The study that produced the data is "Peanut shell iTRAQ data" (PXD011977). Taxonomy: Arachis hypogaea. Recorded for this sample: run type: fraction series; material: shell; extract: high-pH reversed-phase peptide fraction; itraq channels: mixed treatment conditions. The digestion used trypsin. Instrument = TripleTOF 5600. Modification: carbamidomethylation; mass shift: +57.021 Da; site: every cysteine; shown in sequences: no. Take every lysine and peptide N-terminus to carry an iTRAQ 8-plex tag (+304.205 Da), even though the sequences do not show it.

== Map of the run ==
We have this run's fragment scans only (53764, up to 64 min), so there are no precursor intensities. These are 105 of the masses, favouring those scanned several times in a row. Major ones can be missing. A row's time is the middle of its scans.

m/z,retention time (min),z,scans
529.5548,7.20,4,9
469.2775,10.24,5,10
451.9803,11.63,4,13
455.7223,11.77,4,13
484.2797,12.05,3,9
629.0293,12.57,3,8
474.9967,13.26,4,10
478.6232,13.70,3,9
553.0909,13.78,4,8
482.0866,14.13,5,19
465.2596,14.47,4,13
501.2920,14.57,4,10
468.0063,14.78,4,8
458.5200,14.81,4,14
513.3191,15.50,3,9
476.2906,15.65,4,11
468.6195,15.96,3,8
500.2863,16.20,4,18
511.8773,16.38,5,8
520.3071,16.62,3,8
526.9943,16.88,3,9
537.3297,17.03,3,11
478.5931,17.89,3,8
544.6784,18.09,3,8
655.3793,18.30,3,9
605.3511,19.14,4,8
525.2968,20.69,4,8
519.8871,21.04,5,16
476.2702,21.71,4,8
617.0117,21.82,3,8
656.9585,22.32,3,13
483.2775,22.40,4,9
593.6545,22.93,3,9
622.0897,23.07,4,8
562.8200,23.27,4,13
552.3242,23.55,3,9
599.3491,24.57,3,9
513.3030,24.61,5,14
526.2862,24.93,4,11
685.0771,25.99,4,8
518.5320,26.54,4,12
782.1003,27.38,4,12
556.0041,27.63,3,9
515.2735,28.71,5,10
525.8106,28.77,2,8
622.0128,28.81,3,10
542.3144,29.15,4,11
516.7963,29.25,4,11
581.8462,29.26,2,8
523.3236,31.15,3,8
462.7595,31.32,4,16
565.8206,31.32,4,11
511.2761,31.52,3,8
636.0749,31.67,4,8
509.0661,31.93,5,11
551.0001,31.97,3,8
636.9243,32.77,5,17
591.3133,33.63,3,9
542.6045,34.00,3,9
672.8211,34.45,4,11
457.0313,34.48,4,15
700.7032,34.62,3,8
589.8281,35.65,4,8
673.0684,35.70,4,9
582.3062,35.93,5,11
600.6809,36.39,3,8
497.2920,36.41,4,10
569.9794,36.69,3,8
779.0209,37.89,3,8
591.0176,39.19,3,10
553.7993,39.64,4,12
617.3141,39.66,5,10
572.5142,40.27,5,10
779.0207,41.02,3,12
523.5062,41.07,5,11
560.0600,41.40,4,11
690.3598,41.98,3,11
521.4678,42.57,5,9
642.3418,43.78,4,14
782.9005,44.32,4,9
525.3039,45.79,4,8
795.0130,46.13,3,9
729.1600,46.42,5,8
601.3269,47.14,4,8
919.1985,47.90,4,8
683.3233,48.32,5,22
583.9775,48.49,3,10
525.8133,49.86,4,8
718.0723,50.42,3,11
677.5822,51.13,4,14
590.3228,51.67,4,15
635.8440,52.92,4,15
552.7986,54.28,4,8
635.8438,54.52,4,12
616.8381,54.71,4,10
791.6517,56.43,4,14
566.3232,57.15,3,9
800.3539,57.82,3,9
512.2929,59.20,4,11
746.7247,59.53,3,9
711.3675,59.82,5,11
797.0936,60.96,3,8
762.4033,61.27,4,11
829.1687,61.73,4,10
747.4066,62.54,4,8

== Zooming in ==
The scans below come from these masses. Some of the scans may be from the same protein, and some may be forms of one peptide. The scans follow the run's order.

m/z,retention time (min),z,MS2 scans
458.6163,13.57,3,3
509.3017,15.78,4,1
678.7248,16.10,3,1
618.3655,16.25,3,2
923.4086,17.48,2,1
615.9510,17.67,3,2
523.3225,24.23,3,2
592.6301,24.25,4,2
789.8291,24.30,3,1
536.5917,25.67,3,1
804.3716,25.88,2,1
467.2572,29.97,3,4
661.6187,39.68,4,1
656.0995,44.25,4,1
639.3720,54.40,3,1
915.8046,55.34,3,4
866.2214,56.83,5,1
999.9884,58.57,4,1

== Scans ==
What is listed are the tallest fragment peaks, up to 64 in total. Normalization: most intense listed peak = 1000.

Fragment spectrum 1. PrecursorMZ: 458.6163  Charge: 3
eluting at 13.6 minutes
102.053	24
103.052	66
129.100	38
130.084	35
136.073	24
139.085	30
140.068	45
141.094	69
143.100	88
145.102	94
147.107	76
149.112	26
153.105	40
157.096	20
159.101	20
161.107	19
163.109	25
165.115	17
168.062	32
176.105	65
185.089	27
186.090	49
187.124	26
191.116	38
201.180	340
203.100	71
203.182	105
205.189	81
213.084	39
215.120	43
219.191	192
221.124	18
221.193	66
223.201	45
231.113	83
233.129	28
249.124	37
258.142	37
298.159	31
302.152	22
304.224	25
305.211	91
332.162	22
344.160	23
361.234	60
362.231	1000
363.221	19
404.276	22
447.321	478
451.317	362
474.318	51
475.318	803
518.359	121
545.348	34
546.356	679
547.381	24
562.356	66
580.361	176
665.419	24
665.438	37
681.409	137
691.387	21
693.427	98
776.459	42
Fragment annotation: y1 (451.317) | y2 (580.361) | y3 (681.409) | b1 (362.231) | b2 (475.318) | b3 (546.356) | b4 (693.427) | y2-H2O (562.356) | b5-H2O (776.459) | a2 (447.321) | a3 (518.359) | int. FT-H2O (231.113) | int. FT (249.124) | tag ion (305.211)
Shortlist:
1. GLAFTEK, 99%

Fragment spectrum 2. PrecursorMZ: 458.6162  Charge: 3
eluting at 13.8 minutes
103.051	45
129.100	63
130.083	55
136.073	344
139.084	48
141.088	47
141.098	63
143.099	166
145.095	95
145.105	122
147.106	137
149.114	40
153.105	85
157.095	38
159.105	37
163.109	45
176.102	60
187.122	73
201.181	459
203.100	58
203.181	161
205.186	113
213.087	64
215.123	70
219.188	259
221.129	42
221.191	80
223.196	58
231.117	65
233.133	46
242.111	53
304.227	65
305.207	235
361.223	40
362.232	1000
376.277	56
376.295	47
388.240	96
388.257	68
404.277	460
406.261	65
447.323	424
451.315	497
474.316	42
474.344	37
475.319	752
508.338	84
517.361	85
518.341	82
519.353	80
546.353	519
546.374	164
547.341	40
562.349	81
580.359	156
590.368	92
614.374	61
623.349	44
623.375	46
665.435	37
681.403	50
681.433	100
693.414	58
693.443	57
The same precursor as scan 1 and at about the same time. Recurring here: that scan's b1, b2, b3, b4, y1, y2 and y3.
Fragment annotation: y1 (451.315) | y2 (580.359) | y3 (681.403) | b1 (362.232) | b2 (475.319) | b3 (546.353) | b4 (693.414) | y2-H2O (562.349) | a2 (447.323)
Shortlist:
1. GLAFTEK, 99%

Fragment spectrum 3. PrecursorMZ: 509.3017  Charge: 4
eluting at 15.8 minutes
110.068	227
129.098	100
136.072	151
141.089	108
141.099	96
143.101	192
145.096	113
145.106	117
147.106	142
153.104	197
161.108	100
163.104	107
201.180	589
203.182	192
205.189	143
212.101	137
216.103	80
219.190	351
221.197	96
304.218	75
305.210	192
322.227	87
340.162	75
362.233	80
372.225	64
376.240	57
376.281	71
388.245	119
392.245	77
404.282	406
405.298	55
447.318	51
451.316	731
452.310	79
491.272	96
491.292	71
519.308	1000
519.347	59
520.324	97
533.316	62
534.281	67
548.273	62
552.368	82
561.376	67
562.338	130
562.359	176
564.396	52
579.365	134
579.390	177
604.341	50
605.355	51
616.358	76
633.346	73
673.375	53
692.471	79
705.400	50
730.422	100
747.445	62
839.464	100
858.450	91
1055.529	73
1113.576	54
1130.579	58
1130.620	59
Fragment annotation: y1 (451.316) | y3 (692.471) | b1 (404.282) | b2 (519.308) | b3 (616.358) | b5 (858.450) | b8 (1130.579) | y2-NH3 (562.359) | b7-H2O (1055.529) | a1 (376.281) | int. PNQ (340.162) | tag ion (305.210)
Shortlist:
1. VDPNQNTGIVIQK, 99%

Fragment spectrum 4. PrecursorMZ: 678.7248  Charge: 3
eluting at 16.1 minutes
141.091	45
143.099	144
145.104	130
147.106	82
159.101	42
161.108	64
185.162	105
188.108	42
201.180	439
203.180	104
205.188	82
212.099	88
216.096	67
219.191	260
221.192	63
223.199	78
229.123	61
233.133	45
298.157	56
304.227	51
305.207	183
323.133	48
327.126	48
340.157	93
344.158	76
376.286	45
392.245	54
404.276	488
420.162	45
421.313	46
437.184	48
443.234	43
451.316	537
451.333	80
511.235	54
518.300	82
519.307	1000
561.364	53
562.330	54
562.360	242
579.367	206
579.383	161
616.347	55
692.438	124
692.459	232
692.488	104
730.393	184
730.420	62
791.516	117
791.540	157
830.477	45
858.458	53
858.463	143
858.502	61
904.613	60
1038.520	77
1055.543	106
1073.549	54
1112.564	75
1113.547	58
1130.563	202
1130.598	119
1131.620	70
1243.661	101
The same neutral mass as scan 3, in a different charge state and at about the same time. Shared peaks include that scan's b1, b2, b5, b8, y1 and y3.
Fragment annotation: y1 (451.316) | y2 (579.383) | y3 (692.459) | y4 (791.540) | y5 (904.613) | b1 (404.276) | b2 (519.307) | b4 (730.393) | b5 (858.463) | b7 (1073.549) | b8 (1130.563) | b9 (1243.661) | y2-H2O (561.364) | y2-NH3 (562.360) | b7-H2O (1055.543) | b8-H2O (1112.564) | b8-NH3 (1113.547) | a1 (376.286) | int. NT (216.096) | int. QNT (344.158)
Shortlist:
1. VDPNQNTGIVIQK, 99%

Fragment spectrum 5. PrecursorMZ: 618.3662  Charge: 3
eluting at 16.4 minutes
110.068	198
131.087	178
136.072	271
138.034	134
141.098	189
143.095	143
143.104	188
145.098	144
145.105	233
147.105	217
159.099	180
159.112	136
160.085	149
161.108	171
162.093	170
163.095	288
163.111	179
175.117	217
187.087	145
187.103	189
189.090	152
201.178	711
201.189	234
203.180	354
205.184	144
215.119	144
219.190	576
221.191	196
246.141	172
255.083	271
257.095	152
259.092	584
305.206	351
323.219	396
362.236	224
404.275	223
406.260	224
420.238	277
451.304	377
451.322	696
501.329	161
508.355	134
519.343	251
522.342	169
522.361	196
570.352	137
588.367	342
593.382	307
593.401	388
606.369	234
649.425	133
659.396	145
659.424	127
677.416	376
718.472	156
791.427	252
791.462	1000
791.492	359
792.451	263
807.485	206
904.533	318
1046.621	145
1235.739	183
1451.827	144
Fragment annotation: y1 (451.322) | y2 (522.361) | y3 (593.401) | y5 (807.485) | b1 (406.260) | b2 (519.343) | b3 (606.369) | b4 (677.416) | b5 (791.462) | b6 (904.533) | b8 (1046.621) | b2-H2O (501.329) | b3-H2O (588.367) | b4-H2O (659.396) | a4 (649.425)
Shortlist:
1. TISANIAAN[Deamidated]VAAK, 90%

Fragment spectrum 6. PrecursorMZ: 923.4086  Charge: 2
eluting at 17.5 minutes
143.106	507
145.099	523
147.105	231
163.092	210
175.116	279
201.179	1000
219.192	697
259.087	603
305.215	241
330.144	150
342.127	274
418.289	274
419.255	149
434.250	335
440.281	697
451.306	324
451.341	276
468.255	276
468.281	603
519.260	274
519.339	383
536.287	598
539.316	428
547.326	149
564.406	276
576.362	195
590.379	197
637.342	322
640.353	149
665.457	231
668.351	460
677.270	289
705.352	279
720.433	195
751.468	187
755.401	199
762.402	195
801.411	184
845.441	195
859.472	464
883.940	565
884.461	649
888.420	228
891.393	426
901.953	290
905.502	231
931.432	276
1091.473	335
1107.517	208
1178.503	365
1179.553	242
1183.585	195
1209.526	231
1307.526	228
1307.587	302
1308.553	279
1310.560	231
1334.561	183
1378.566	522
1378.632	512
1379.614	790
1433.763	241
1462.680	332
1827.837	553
Fragment annotation: y1 (175.116) | y4 (536.287) | y5 (637.342) | y7 (931.432) | y8 (1091.473) | y9 (1178.503) | y10 (1307.526) | y11 (1378.566) | b1 (468.281) | b2 (539.316) | b3 (668.351) | b4 (755.401) | b7 (1209.526) | b8 (1310.560) | y4-NH3 (519.260) | a1 (440.281) | a3 (640.353) | tag ion (305.215)
Shortlist:
1. YAESCMYTPTYR, 99%

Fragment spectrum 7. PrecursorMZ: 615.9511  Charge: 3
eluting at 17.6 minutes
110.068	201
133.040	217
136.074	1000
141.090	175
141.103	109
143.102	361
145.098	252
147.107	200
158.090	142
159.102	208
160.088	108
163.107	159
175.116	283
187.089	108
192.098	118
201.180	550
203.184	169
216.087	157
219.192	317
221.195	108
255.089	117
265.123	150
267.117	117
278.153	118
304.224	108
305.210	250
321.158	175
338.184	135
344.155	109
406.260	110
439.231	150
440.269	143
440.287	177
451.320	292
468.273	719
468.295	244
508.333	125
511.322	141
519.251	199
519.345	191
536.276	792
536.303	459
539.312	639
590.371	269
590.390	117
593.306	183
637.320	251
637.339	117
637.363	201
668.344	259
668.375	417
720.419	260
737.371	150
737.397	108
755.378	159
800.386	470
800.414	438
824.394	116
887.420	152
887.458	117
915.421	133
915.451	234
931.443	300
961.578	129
The same neutral mass as scan 6, at another charge and at about the same time. Shared peaks include that scan's b1, b2, b3, y1, y4, y5 and y7.
Fragment annotation: y1 (175.116) | y2 (338.184) | y3 (439.231) | y4 (536.276) | y5 (637.339) | y6 (800.386) | y7 (931.443) | b1 (468.273) | b2 (539.312) | b3 (668.344) | b4 (755.378) | b5 (915.421) | y1-NH3 (158.090) | y2-NH3 (321.158) | y4-NH3 (519.251) | b4-H2O (737.371) | a1 (440.287) | a2 (511.322) | a5 (887.420) | immonium Y (136.074) | tag ion (305.210)
Shortlist:
1. YAESCMYTPTYR, 99%

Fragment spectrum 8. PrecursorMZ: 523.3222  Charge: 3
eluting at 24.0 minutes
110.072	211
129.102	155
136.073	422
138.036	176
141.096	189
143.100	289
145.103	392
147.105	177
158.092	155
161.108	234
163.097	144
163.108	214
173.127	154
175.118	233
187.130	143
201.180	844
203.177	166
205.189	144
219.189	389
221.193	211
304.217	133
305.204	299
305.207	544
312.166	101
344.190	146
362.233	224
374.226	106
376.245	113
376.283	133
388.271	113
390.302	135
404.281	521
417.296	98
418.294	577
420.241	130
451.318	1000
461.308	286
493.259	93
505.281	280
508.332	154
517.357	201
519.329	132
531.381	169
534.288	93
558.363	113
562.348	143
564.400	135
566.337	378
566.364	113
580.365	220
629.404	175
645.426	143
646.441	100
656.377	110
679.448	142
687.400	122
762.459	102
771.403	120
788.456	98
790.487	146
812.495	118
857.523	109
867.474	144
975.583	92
Fragment annotation: y1 (451.318) | y2 (566.337) | b1 (404.281) | b2 (517.357) | a1 (376.283)
Shortlist:
1. VLESGVLDK, 30%

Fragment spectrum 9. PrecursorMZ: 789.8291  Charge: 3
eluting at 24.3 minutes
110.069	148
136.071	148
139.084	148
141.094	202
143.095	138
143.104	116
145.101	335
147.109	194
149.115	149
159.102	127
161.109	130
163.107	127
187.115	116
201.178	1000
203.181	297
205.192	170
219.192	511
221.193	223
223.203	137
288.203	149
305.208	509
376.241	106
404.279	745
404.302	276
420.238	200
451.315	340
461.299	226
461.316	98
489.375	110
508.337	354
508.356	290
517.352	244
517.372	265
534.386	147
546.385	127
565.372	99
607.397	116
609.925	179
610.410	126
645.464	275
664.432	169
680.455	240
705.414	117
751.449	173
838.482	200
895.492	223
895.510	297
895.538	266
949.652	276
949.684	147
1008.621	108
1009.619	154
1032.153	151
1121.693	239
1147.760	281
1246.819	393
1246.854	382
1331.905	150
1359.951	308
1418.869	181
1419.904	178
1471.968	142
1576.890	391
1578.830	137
Fragment annotation: y1 (451.315) | y2 (508.337) | y3 (607.397) | y4 (664.432) | y5 (751.449) | y5²⁺ (376.241) | y6 (838.482) | y7 (895.510) | y9 (1121.693) | y12 (1418.869) | b1 (404.279) | b2 (517.372) | b3 (949.652) | b5 (1147.760) | b6 (1246.819) | b7²⁺ (680.455) | b5-H2O²⁺ (565.372) | a2 (489.375)
Shortlist:
1. VIKPTVLIGSSGVGK, 99%

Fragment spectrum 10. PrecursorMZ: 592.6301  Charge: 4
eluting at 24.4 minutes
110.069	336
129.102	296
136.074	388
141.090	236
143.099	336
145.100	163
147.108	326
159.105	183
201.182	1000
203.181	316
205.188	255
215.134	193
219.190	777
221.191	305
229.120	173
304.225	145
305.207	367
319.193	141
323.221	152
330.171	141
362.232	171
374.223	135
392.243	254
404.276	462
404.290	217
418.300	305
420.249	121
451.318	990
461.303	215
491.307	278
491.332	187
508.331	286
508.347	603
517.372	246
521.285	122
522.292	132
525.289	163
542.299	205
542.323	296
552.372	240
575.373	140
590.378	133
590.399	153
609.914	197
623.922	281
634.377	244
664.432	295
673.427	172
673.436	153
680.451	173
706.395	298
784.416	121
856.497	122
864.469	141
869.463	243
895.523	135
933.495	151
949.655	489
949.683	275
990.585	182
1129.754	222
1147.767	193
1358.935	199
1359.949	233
The same neutral mass as scan 9, at another charge and at about the same time. Recurring here: that scan's b2, b3, b5, b7²⁺, y1, y2, y4 and y7.
Fragment annotation: y1 (451.318) | y2 (508.347) | y4 (664.432) | y7 (895.523) | b1 (404.276) | b2 (517.372) | b3 (949.655) | b5 (1147.767) | b6²⁺ (623.922) | b7²⁺ (680.451) | y2-NH3 (491.307) | y3-NH3 (590.378) | y8-H2O (990.585) | b5-H2O (1129.754)
Shortlist:
1. VIKPTVLIGSSGVGK, 99%

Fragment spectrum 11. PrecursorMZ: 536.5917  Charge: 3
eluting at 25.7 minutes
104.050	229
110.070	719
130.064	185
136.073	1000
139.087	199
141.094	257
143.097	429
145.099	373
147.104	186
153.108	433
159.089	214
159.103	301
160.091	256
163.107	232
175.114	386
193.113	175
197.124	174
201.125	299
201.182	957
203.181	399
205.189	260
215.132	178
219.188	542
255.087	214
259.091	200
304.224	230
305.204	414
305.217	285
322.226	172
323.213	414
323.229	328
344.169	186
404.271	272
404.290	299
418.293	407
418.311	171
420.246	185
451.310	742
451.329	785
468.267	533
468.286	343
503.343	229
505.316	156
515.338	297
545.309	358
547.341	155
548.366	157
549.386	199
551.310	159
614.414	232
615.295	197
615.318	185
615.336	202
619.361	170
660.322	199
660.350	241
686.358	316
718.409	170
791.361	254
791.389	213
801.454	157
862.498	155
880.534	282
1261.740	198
Fragment annotation: y4 (545.309) | y5 (660.322) | y6 (791.361) | b1 (468.267) | b2 (615.318) | b3 (686.358) | b2-CH4SO (551.310) | immonium M (104.050) | immonium Y (136.073)
Shortlist:
1. YM[Oxidation]AMMDLQER, 95%

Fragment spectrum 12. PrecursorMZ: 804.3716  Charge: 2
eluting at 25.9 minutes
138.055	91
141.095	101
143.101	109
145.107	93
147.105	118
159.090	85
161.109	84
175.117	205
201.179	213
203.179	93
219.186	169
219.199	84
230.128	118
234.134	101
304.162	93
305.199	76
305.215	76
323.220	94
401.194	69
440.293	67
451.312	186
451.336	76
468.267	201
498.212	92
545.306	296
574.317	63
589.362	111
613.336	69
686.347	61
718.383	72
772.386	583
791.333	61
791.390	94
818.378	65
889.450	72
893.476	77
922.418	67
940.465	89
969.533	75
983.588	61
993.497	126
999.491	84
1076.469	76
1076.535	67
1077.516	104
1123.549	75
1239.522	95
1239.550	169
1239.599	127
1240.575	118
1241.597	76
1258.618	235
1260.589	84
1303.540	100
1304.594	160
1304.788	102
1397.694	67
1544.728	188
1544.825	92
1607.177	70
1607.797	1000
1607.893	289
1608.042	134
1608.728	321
The same neutral mass as scan 11, at another charge and at about the same time. Shared peaks include scan 11's b1, b3 and y4.
Fragment annotation: y1 (175.117) | y2 (304.162) | y4 (545.306) | y7 (922.418) | b1 (468.267) | b3 (686.347) | b8 (1304.594) | precursor-CH4SO²⁺ (772.386) | tag ion (305.215)
Shortlist:
1. YM[Oxidation]AMMDLQER, 90%

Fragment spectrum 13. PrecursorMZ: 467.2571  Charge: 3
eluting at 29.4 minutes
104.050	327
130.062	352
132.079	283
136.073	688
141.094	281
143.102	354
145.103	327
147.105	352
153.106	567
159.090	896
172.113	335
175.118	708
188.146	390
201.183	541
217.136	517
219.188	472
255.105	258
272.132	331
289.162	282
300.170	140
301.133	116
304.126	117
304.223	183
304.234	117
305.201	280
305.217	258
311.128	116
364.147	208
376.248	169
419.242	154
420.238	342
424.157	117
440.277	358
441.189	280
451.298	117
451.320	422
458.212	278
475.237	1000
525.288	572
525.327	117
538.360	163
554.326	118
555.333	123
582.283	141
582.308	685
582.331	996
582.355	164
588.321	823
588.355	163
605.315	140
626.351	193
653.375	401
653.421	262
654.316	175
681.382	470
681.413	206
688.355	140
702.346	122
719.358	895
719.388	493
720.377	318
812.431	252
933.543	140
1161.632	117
Fragment annotation: y1 (175.118) | y2 (289.162) | y3 (475.237) | y4 (588.321) | y5 (719.358) | b2 (525.288) | b3 (582.308) | b4 (681.382) | b5 (812.431) | y2-NH3 (272.132) | y3-NH3 (458.212) | y5-NH3 (702.346) | a1 (440.277) | a3 (554.326) | int. LW (300.170) | immonium M (104.050) | immonium Y (136.073) | immonium W (159.090)
Shortlist:
1. YGGVMLWNR, 99%

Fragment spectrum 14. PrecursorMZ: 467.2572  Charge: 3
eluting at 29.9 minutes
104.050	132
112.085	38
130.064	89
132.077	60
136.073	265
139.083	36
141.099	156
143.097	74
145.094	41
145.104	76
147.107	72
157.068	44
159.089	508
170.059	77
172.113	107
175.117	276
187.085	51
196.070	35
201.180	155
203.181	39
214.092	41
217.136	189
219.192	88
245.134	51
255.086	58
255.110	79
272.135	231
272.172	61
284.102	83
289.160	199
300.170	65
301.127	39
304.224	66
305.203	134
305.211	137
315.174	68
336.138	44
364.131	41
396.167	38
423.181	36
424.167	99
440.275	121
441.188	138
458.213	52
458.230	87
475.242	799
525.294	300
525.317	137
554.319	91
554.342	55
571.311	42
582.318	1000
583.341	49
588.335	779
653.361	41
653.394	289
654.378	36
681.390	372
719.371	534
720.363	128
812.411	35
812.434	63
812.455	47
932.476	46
Same precursor as scan 13 and at about the same time. Recurring here: that scan's b3, b4, b5, y1, y2, y3, y4 and y5.
Fragment annotation: y1 (175.117) | y2 (289.160) | y3 (475.242) | y4 (588.335) | y5 (719.371) | y8 (932.476) | b2 (525.294) | b3 (582.318) | b4 (681.390) | b5 (812.434) | y2-NH3 (272.135) | y3-NH3 (458.213) | y8-NH3²⁺ (458.230) | a1 (440.275) | a3 (554.319) | a4 (653.394) | int. ML-CO (217.136) | int. ML (245.134) | int. LW (300.170) | int. WN (301.127) | immonium M (104.050) | immonium Y (136.073) | immonium W (159.089) | tag ion (305.211)
Shortlist:
1. YGGVMLWNR, 99%

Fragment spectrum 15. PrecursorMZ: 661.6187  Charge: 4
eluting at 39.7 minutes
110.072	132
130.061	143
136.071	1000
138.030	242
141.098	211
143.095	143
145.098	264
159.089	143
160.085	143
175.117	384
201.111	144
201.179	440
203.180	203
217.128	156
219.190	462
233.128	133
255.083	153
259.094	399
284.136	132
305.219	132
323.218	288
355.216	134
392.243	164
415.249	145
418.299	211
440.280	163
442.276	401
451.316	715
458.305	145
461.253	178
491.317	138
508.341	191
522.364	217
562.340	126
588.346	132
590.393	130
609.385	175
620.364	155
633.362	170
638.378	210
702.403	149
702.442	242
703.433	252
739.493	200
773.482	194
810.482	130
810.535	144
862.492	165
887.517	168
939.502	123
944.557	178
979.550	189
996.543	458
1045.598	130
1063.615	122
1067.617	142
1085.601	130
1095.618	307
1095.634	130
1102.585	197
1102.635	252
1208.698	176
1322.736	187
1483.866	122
Fragment annotation: y1 (175.117) | y4 (458.305) | y6 (702.442) | y7 (773.482) | y8 (887.517) | y10 (1045.598) | y11 (1102.585) | b1 (442.276) | b4²⁺ (355.216) | b6 (939.502) | b7 (996.543) | b8 (1095.618) | b9 (1208.698) | b10²⁺ (633.362) | y5-NH3 (588.346) | b6-H2O²⁺ (461.253) | a8 (1067.617) | immonium H (110.072)
Shortlist:
1. HPVAETGVIGYIGTGNAPFVALR, 99%

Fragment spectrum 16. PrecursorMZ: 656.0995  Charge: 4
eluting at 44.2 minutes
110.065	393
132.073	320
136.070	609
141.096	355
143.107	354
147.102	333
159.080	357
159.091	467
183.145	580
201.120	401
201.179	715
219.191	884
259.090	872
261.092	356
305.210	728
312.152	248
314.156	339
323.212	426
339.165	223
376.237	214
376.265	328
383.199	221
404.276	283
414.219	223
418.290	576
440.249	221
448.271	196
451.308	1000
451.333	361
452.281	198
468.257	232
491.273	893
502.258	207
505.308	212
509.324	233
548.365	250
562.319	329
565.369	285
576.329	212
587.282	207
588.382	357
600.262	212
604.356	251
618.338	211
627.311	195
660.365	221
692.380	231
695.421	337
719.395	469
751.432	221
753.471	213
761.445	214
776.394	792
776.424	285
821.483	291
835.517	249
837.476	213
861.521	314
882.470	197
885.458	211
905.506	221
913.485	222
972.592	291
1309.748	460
Fragment annotation: nothing assigned
Shortlist: no peptide assigned

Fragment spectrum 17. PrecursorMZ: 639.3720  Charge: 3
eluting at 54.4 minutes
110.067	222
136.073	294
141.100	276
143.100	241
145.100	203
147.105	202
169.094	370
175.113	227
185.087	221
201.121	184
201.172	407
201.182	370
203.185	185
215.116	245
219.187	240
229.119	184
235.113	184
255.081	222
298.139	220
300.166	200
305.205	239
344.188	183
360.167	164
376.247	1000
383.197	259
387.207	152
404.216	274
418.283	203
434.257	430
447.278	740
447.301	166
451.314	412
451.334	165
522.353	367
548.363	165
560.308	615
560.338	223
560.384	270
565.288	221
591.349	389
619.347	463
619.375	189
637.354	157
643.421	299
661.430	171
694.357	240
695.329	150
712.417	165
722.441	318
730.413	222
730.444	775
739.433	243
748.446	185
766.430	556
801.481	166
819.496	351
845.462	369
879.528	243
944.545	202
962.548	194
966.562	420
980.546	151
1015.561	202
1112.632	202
Fragment annotation: y1 (451.314) | y2 (522.353) | y4 (722.441) | b1 (376.247) | b3 (619.347) | b6 (980.546) | b6-H2O (962.548) | a3 (591.349)
Shortlist:
1. AGWFLTTLEAAK, 99%

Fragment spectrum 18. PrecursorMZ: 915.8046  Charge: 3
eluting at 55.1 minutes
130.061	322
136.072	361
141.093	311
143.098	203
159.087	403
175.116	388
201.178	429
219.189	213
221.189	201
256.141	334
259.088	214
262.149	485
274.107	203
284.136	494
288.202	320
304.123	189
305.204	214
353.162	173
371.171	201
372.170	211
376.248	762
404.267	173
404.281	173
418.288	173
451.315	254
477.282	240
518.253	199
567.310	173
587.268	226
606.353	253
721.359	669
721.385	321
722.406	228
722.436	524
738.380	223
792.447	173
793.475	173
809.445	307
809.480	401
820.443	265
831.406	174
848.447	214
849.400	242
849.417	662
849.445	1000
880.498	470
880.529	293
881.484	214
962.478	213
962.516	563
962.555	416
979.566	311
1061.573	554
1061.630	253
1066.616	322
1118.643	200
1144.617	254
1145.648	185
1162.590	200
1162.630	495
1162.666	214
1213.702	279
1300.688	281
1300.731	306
Fragment annotation: y1 (175.116) | y2 (288.202) | y6 (722.406) | y7 (809.445) | y8 (880.498) | y9 (979.566) | y12 (1300.688) | b1 (376.248) | b4 (721.359) | b5 (849.417) | b6 (962.516) | b7 (1061.573) | b8 (1162.630) | b5-H2O (831.406) | b8-H2O (1144.617) | int. PWS-H2O (353.162) | int. PWS (371.171)
Shortlist:
1. ATEDQLVTPWSFSVASGYTLLR, 99%

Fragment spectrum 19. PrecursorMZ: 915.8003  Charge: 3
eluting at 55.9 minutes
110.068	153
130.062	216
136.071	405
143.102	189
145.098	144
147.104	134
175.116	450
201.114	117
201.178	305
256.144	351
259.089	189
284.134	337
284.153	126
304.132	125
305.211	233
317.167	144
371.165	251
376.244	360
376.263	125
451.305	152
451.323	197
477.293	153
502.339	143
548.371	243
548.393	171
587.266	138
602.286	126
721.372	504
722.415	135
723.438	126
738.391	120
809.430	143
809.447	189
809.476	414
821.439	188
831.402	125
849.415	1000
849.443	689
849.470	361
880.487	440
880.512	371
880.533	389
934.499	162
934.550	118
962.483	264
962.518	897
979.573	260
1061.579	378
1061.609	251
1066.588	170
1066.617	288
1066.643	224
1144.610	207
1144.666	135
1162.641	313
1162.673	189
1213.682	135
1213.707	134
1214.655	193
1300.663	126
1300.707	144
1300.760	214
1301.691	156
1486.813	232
The same precursor as scan 18. Shared peaks include that scan's b7, b8, y1, y6, y7, y8, y9 and y12.
Fragment annotation: y1 (175.116) | y4 (502.339) | y6 (722.415) | y7 (809.447) | y8 (880.487) | y9 (979.573) | y10 (1066.588) | y12 (1300.707) | b1 (376.244) | b2 (477.293) | b4 (721.372) | b5 (849.415) | b6 (962.518) | b7 (1061.579) | b8 (1162.641) | b5-H2O (831.402) | b8-H2O (1144.610) | tag ion (305.211)
Shortlist:
1. ATEDQLVTPWSFSVASGYTLLR, 99%

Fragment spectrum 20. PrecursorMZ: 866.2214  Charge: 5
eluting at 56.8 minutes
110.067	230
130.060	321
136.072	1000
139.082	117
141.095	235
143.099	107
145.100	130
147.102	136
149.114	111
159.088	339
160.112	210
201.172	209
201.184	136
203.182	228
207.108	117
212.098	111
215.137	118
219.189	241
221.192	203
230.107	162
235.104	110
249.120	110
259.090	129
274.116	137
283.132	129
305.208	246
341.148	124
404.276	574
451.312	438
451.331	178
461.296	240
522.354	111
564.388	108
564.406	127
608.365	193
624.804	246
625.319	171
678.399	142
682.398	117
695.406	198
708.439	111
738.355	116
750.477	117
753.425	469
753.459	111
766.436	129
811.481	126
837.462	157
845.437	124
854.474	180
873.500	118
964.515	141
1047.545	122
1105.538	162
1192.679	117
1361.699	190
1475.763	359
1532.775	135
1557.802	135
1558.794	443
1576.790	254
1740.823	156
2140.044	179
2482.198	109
Fragment annotation: y1 (451.312) | y7 (1047.545) | y13 (1740.823) | b3 (682.398) | b8²⁺ (624.804) | b9 (1361.699) | b10 (1475.763) | b11 (1576.790) | b12²⁺ (845.437) | b11-H2O (1558.794)
Shortlist:
1. TLYQHADDLNTLISAAITNQVTCLDGFSHDAADK, 90%

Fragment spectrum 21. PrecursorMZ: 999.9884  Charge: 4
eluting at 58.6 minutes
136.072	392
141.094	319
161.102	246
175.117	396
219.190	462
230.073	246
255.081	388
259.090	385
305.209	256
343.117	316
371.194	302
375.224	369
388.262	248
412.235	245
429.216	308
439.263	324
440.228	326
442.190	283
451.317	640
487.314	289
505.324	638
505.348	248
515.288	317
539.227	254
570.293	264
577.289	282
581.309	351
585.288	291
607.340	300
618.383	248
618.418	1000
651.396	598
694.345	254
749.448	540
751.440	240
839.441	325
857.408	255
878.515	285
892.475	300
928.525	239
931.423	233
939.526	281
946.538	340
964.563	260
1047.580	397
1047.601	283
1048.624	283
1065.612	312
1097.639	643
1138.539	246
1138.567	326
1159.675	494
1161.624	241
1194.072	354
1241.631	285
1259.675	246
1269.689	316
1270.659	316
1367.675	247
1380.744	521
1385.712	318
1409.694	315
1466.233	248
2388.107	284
Fragment annotation: y1 (175.117) | y5 (651.396) | y19²⁺ (1138.539) | y24²⁺ (1409.694) | y25²⁺ (1466.233) | b2 (505.324) | b3 (618.418) | b4 (749.448) | b6 (964.563) | b7 (1065.612) | b10 (1380.744) | y12-NH3 (1367.675) | y20-NH3²⁺ (1194.072) | b2-H2O (487.314) | b6-H2O (946.538) | b7-H2O (1047.580) | int. PVGWH (577.289)
Shortlist:
1. TVIMQSTISDVIQPVGWHEWN[Deamidated]GDFALDTLVYR at M+1, 75%
2. TVIMQSTISDVIQ[Deamidated]PVGWHEWN[Deamidated]GDFALDTLVYR, 10%

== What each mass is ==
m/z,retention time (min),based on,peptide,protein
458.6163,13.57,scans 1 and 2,GLAFTEK,Malic enzyme (A0A445D2W2)
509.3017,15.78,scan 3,VDPNQNTGIVIQK,Pectinesterase (A0A445EHF2)
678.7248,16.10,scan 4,VDPNQNTGIVIQK,Pectinesterase (A0A445EHF2)
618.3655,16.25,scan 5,TISANIAAN[Deamidated]VAAK,Malic enzyme (A0A445D2W2)
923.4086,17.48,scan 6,YAESCMYTPTYR,Malic enzyme (A0A445D2W2)
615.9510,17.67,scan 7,YAESCMYTPTYR,Malic enzyme (A0A445D2W2)
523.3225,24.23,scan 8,VLESGVLDK (only a guess),"Peptidase M20 dimerisation domain-containing protein (A0A444XCW8), if the peptide is right"
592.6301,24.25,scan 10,VIKPTVLIGSSGVGK,Malic enzyme (A0A445D2W2)
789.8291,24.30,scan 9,VIKPTVLIGSSGVGK,Malic enzyme (A0A445D2W2)
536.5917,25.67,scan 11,YM[Oxidation]AMMDLQER,a variant or close relative of Malic enzyme (A0A445D2W2)
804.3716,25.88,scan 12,YM[Oxidation]AMMDLQER,a variant or close relative of Malic enzyme (A0A445D2W2)
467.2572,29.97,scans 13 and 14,YGGVMLWNR,Acidic endochitinase (A0A445EI68)
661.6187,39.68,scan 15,HPVAETGVIGYIGTGNAPFVALR,Peptidase M20 dimerisation domain-containing protein (A0A444XCW8)
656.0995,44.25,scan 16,not assigned,-
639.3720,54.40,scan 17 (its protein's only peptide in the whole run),AGWFLTTLEAAK,Smr domain-containing protein (A0A445AY69) (rests on one peptide)
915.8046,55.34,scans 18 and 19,ATEDQLVTPWSFSVASGYTLLR,Malic enzyme (A0A445D2W2)
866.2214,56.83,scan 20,TLYQHADDLNTLISAAITNQVTCLDGFSHDAADK,Pectinesterase (A0A445EHF2)
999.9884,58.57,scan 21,TVIMQSTISDVIQPVGWHEWN[Deamidated]GDFALDTLVYR at M+1 (uncertain),Pectinesterase (A0A445EHF2)

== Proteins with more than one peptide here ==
- Scans 1, 2, 5, 6, 7, 9, 10, 11, 12, 18 and 19: 6 peptides of Malic enzyme (Ahy_A05g023259, A0A445D2W2) or of its close relatives.
- Scans 3, 4, 20 and 21: 3 peptides of Pectinesterase (Ahy_A02g009573, A0A445EHF2). These scans cover residues 171-204, 472-484 and 514-545 of its 600 residues.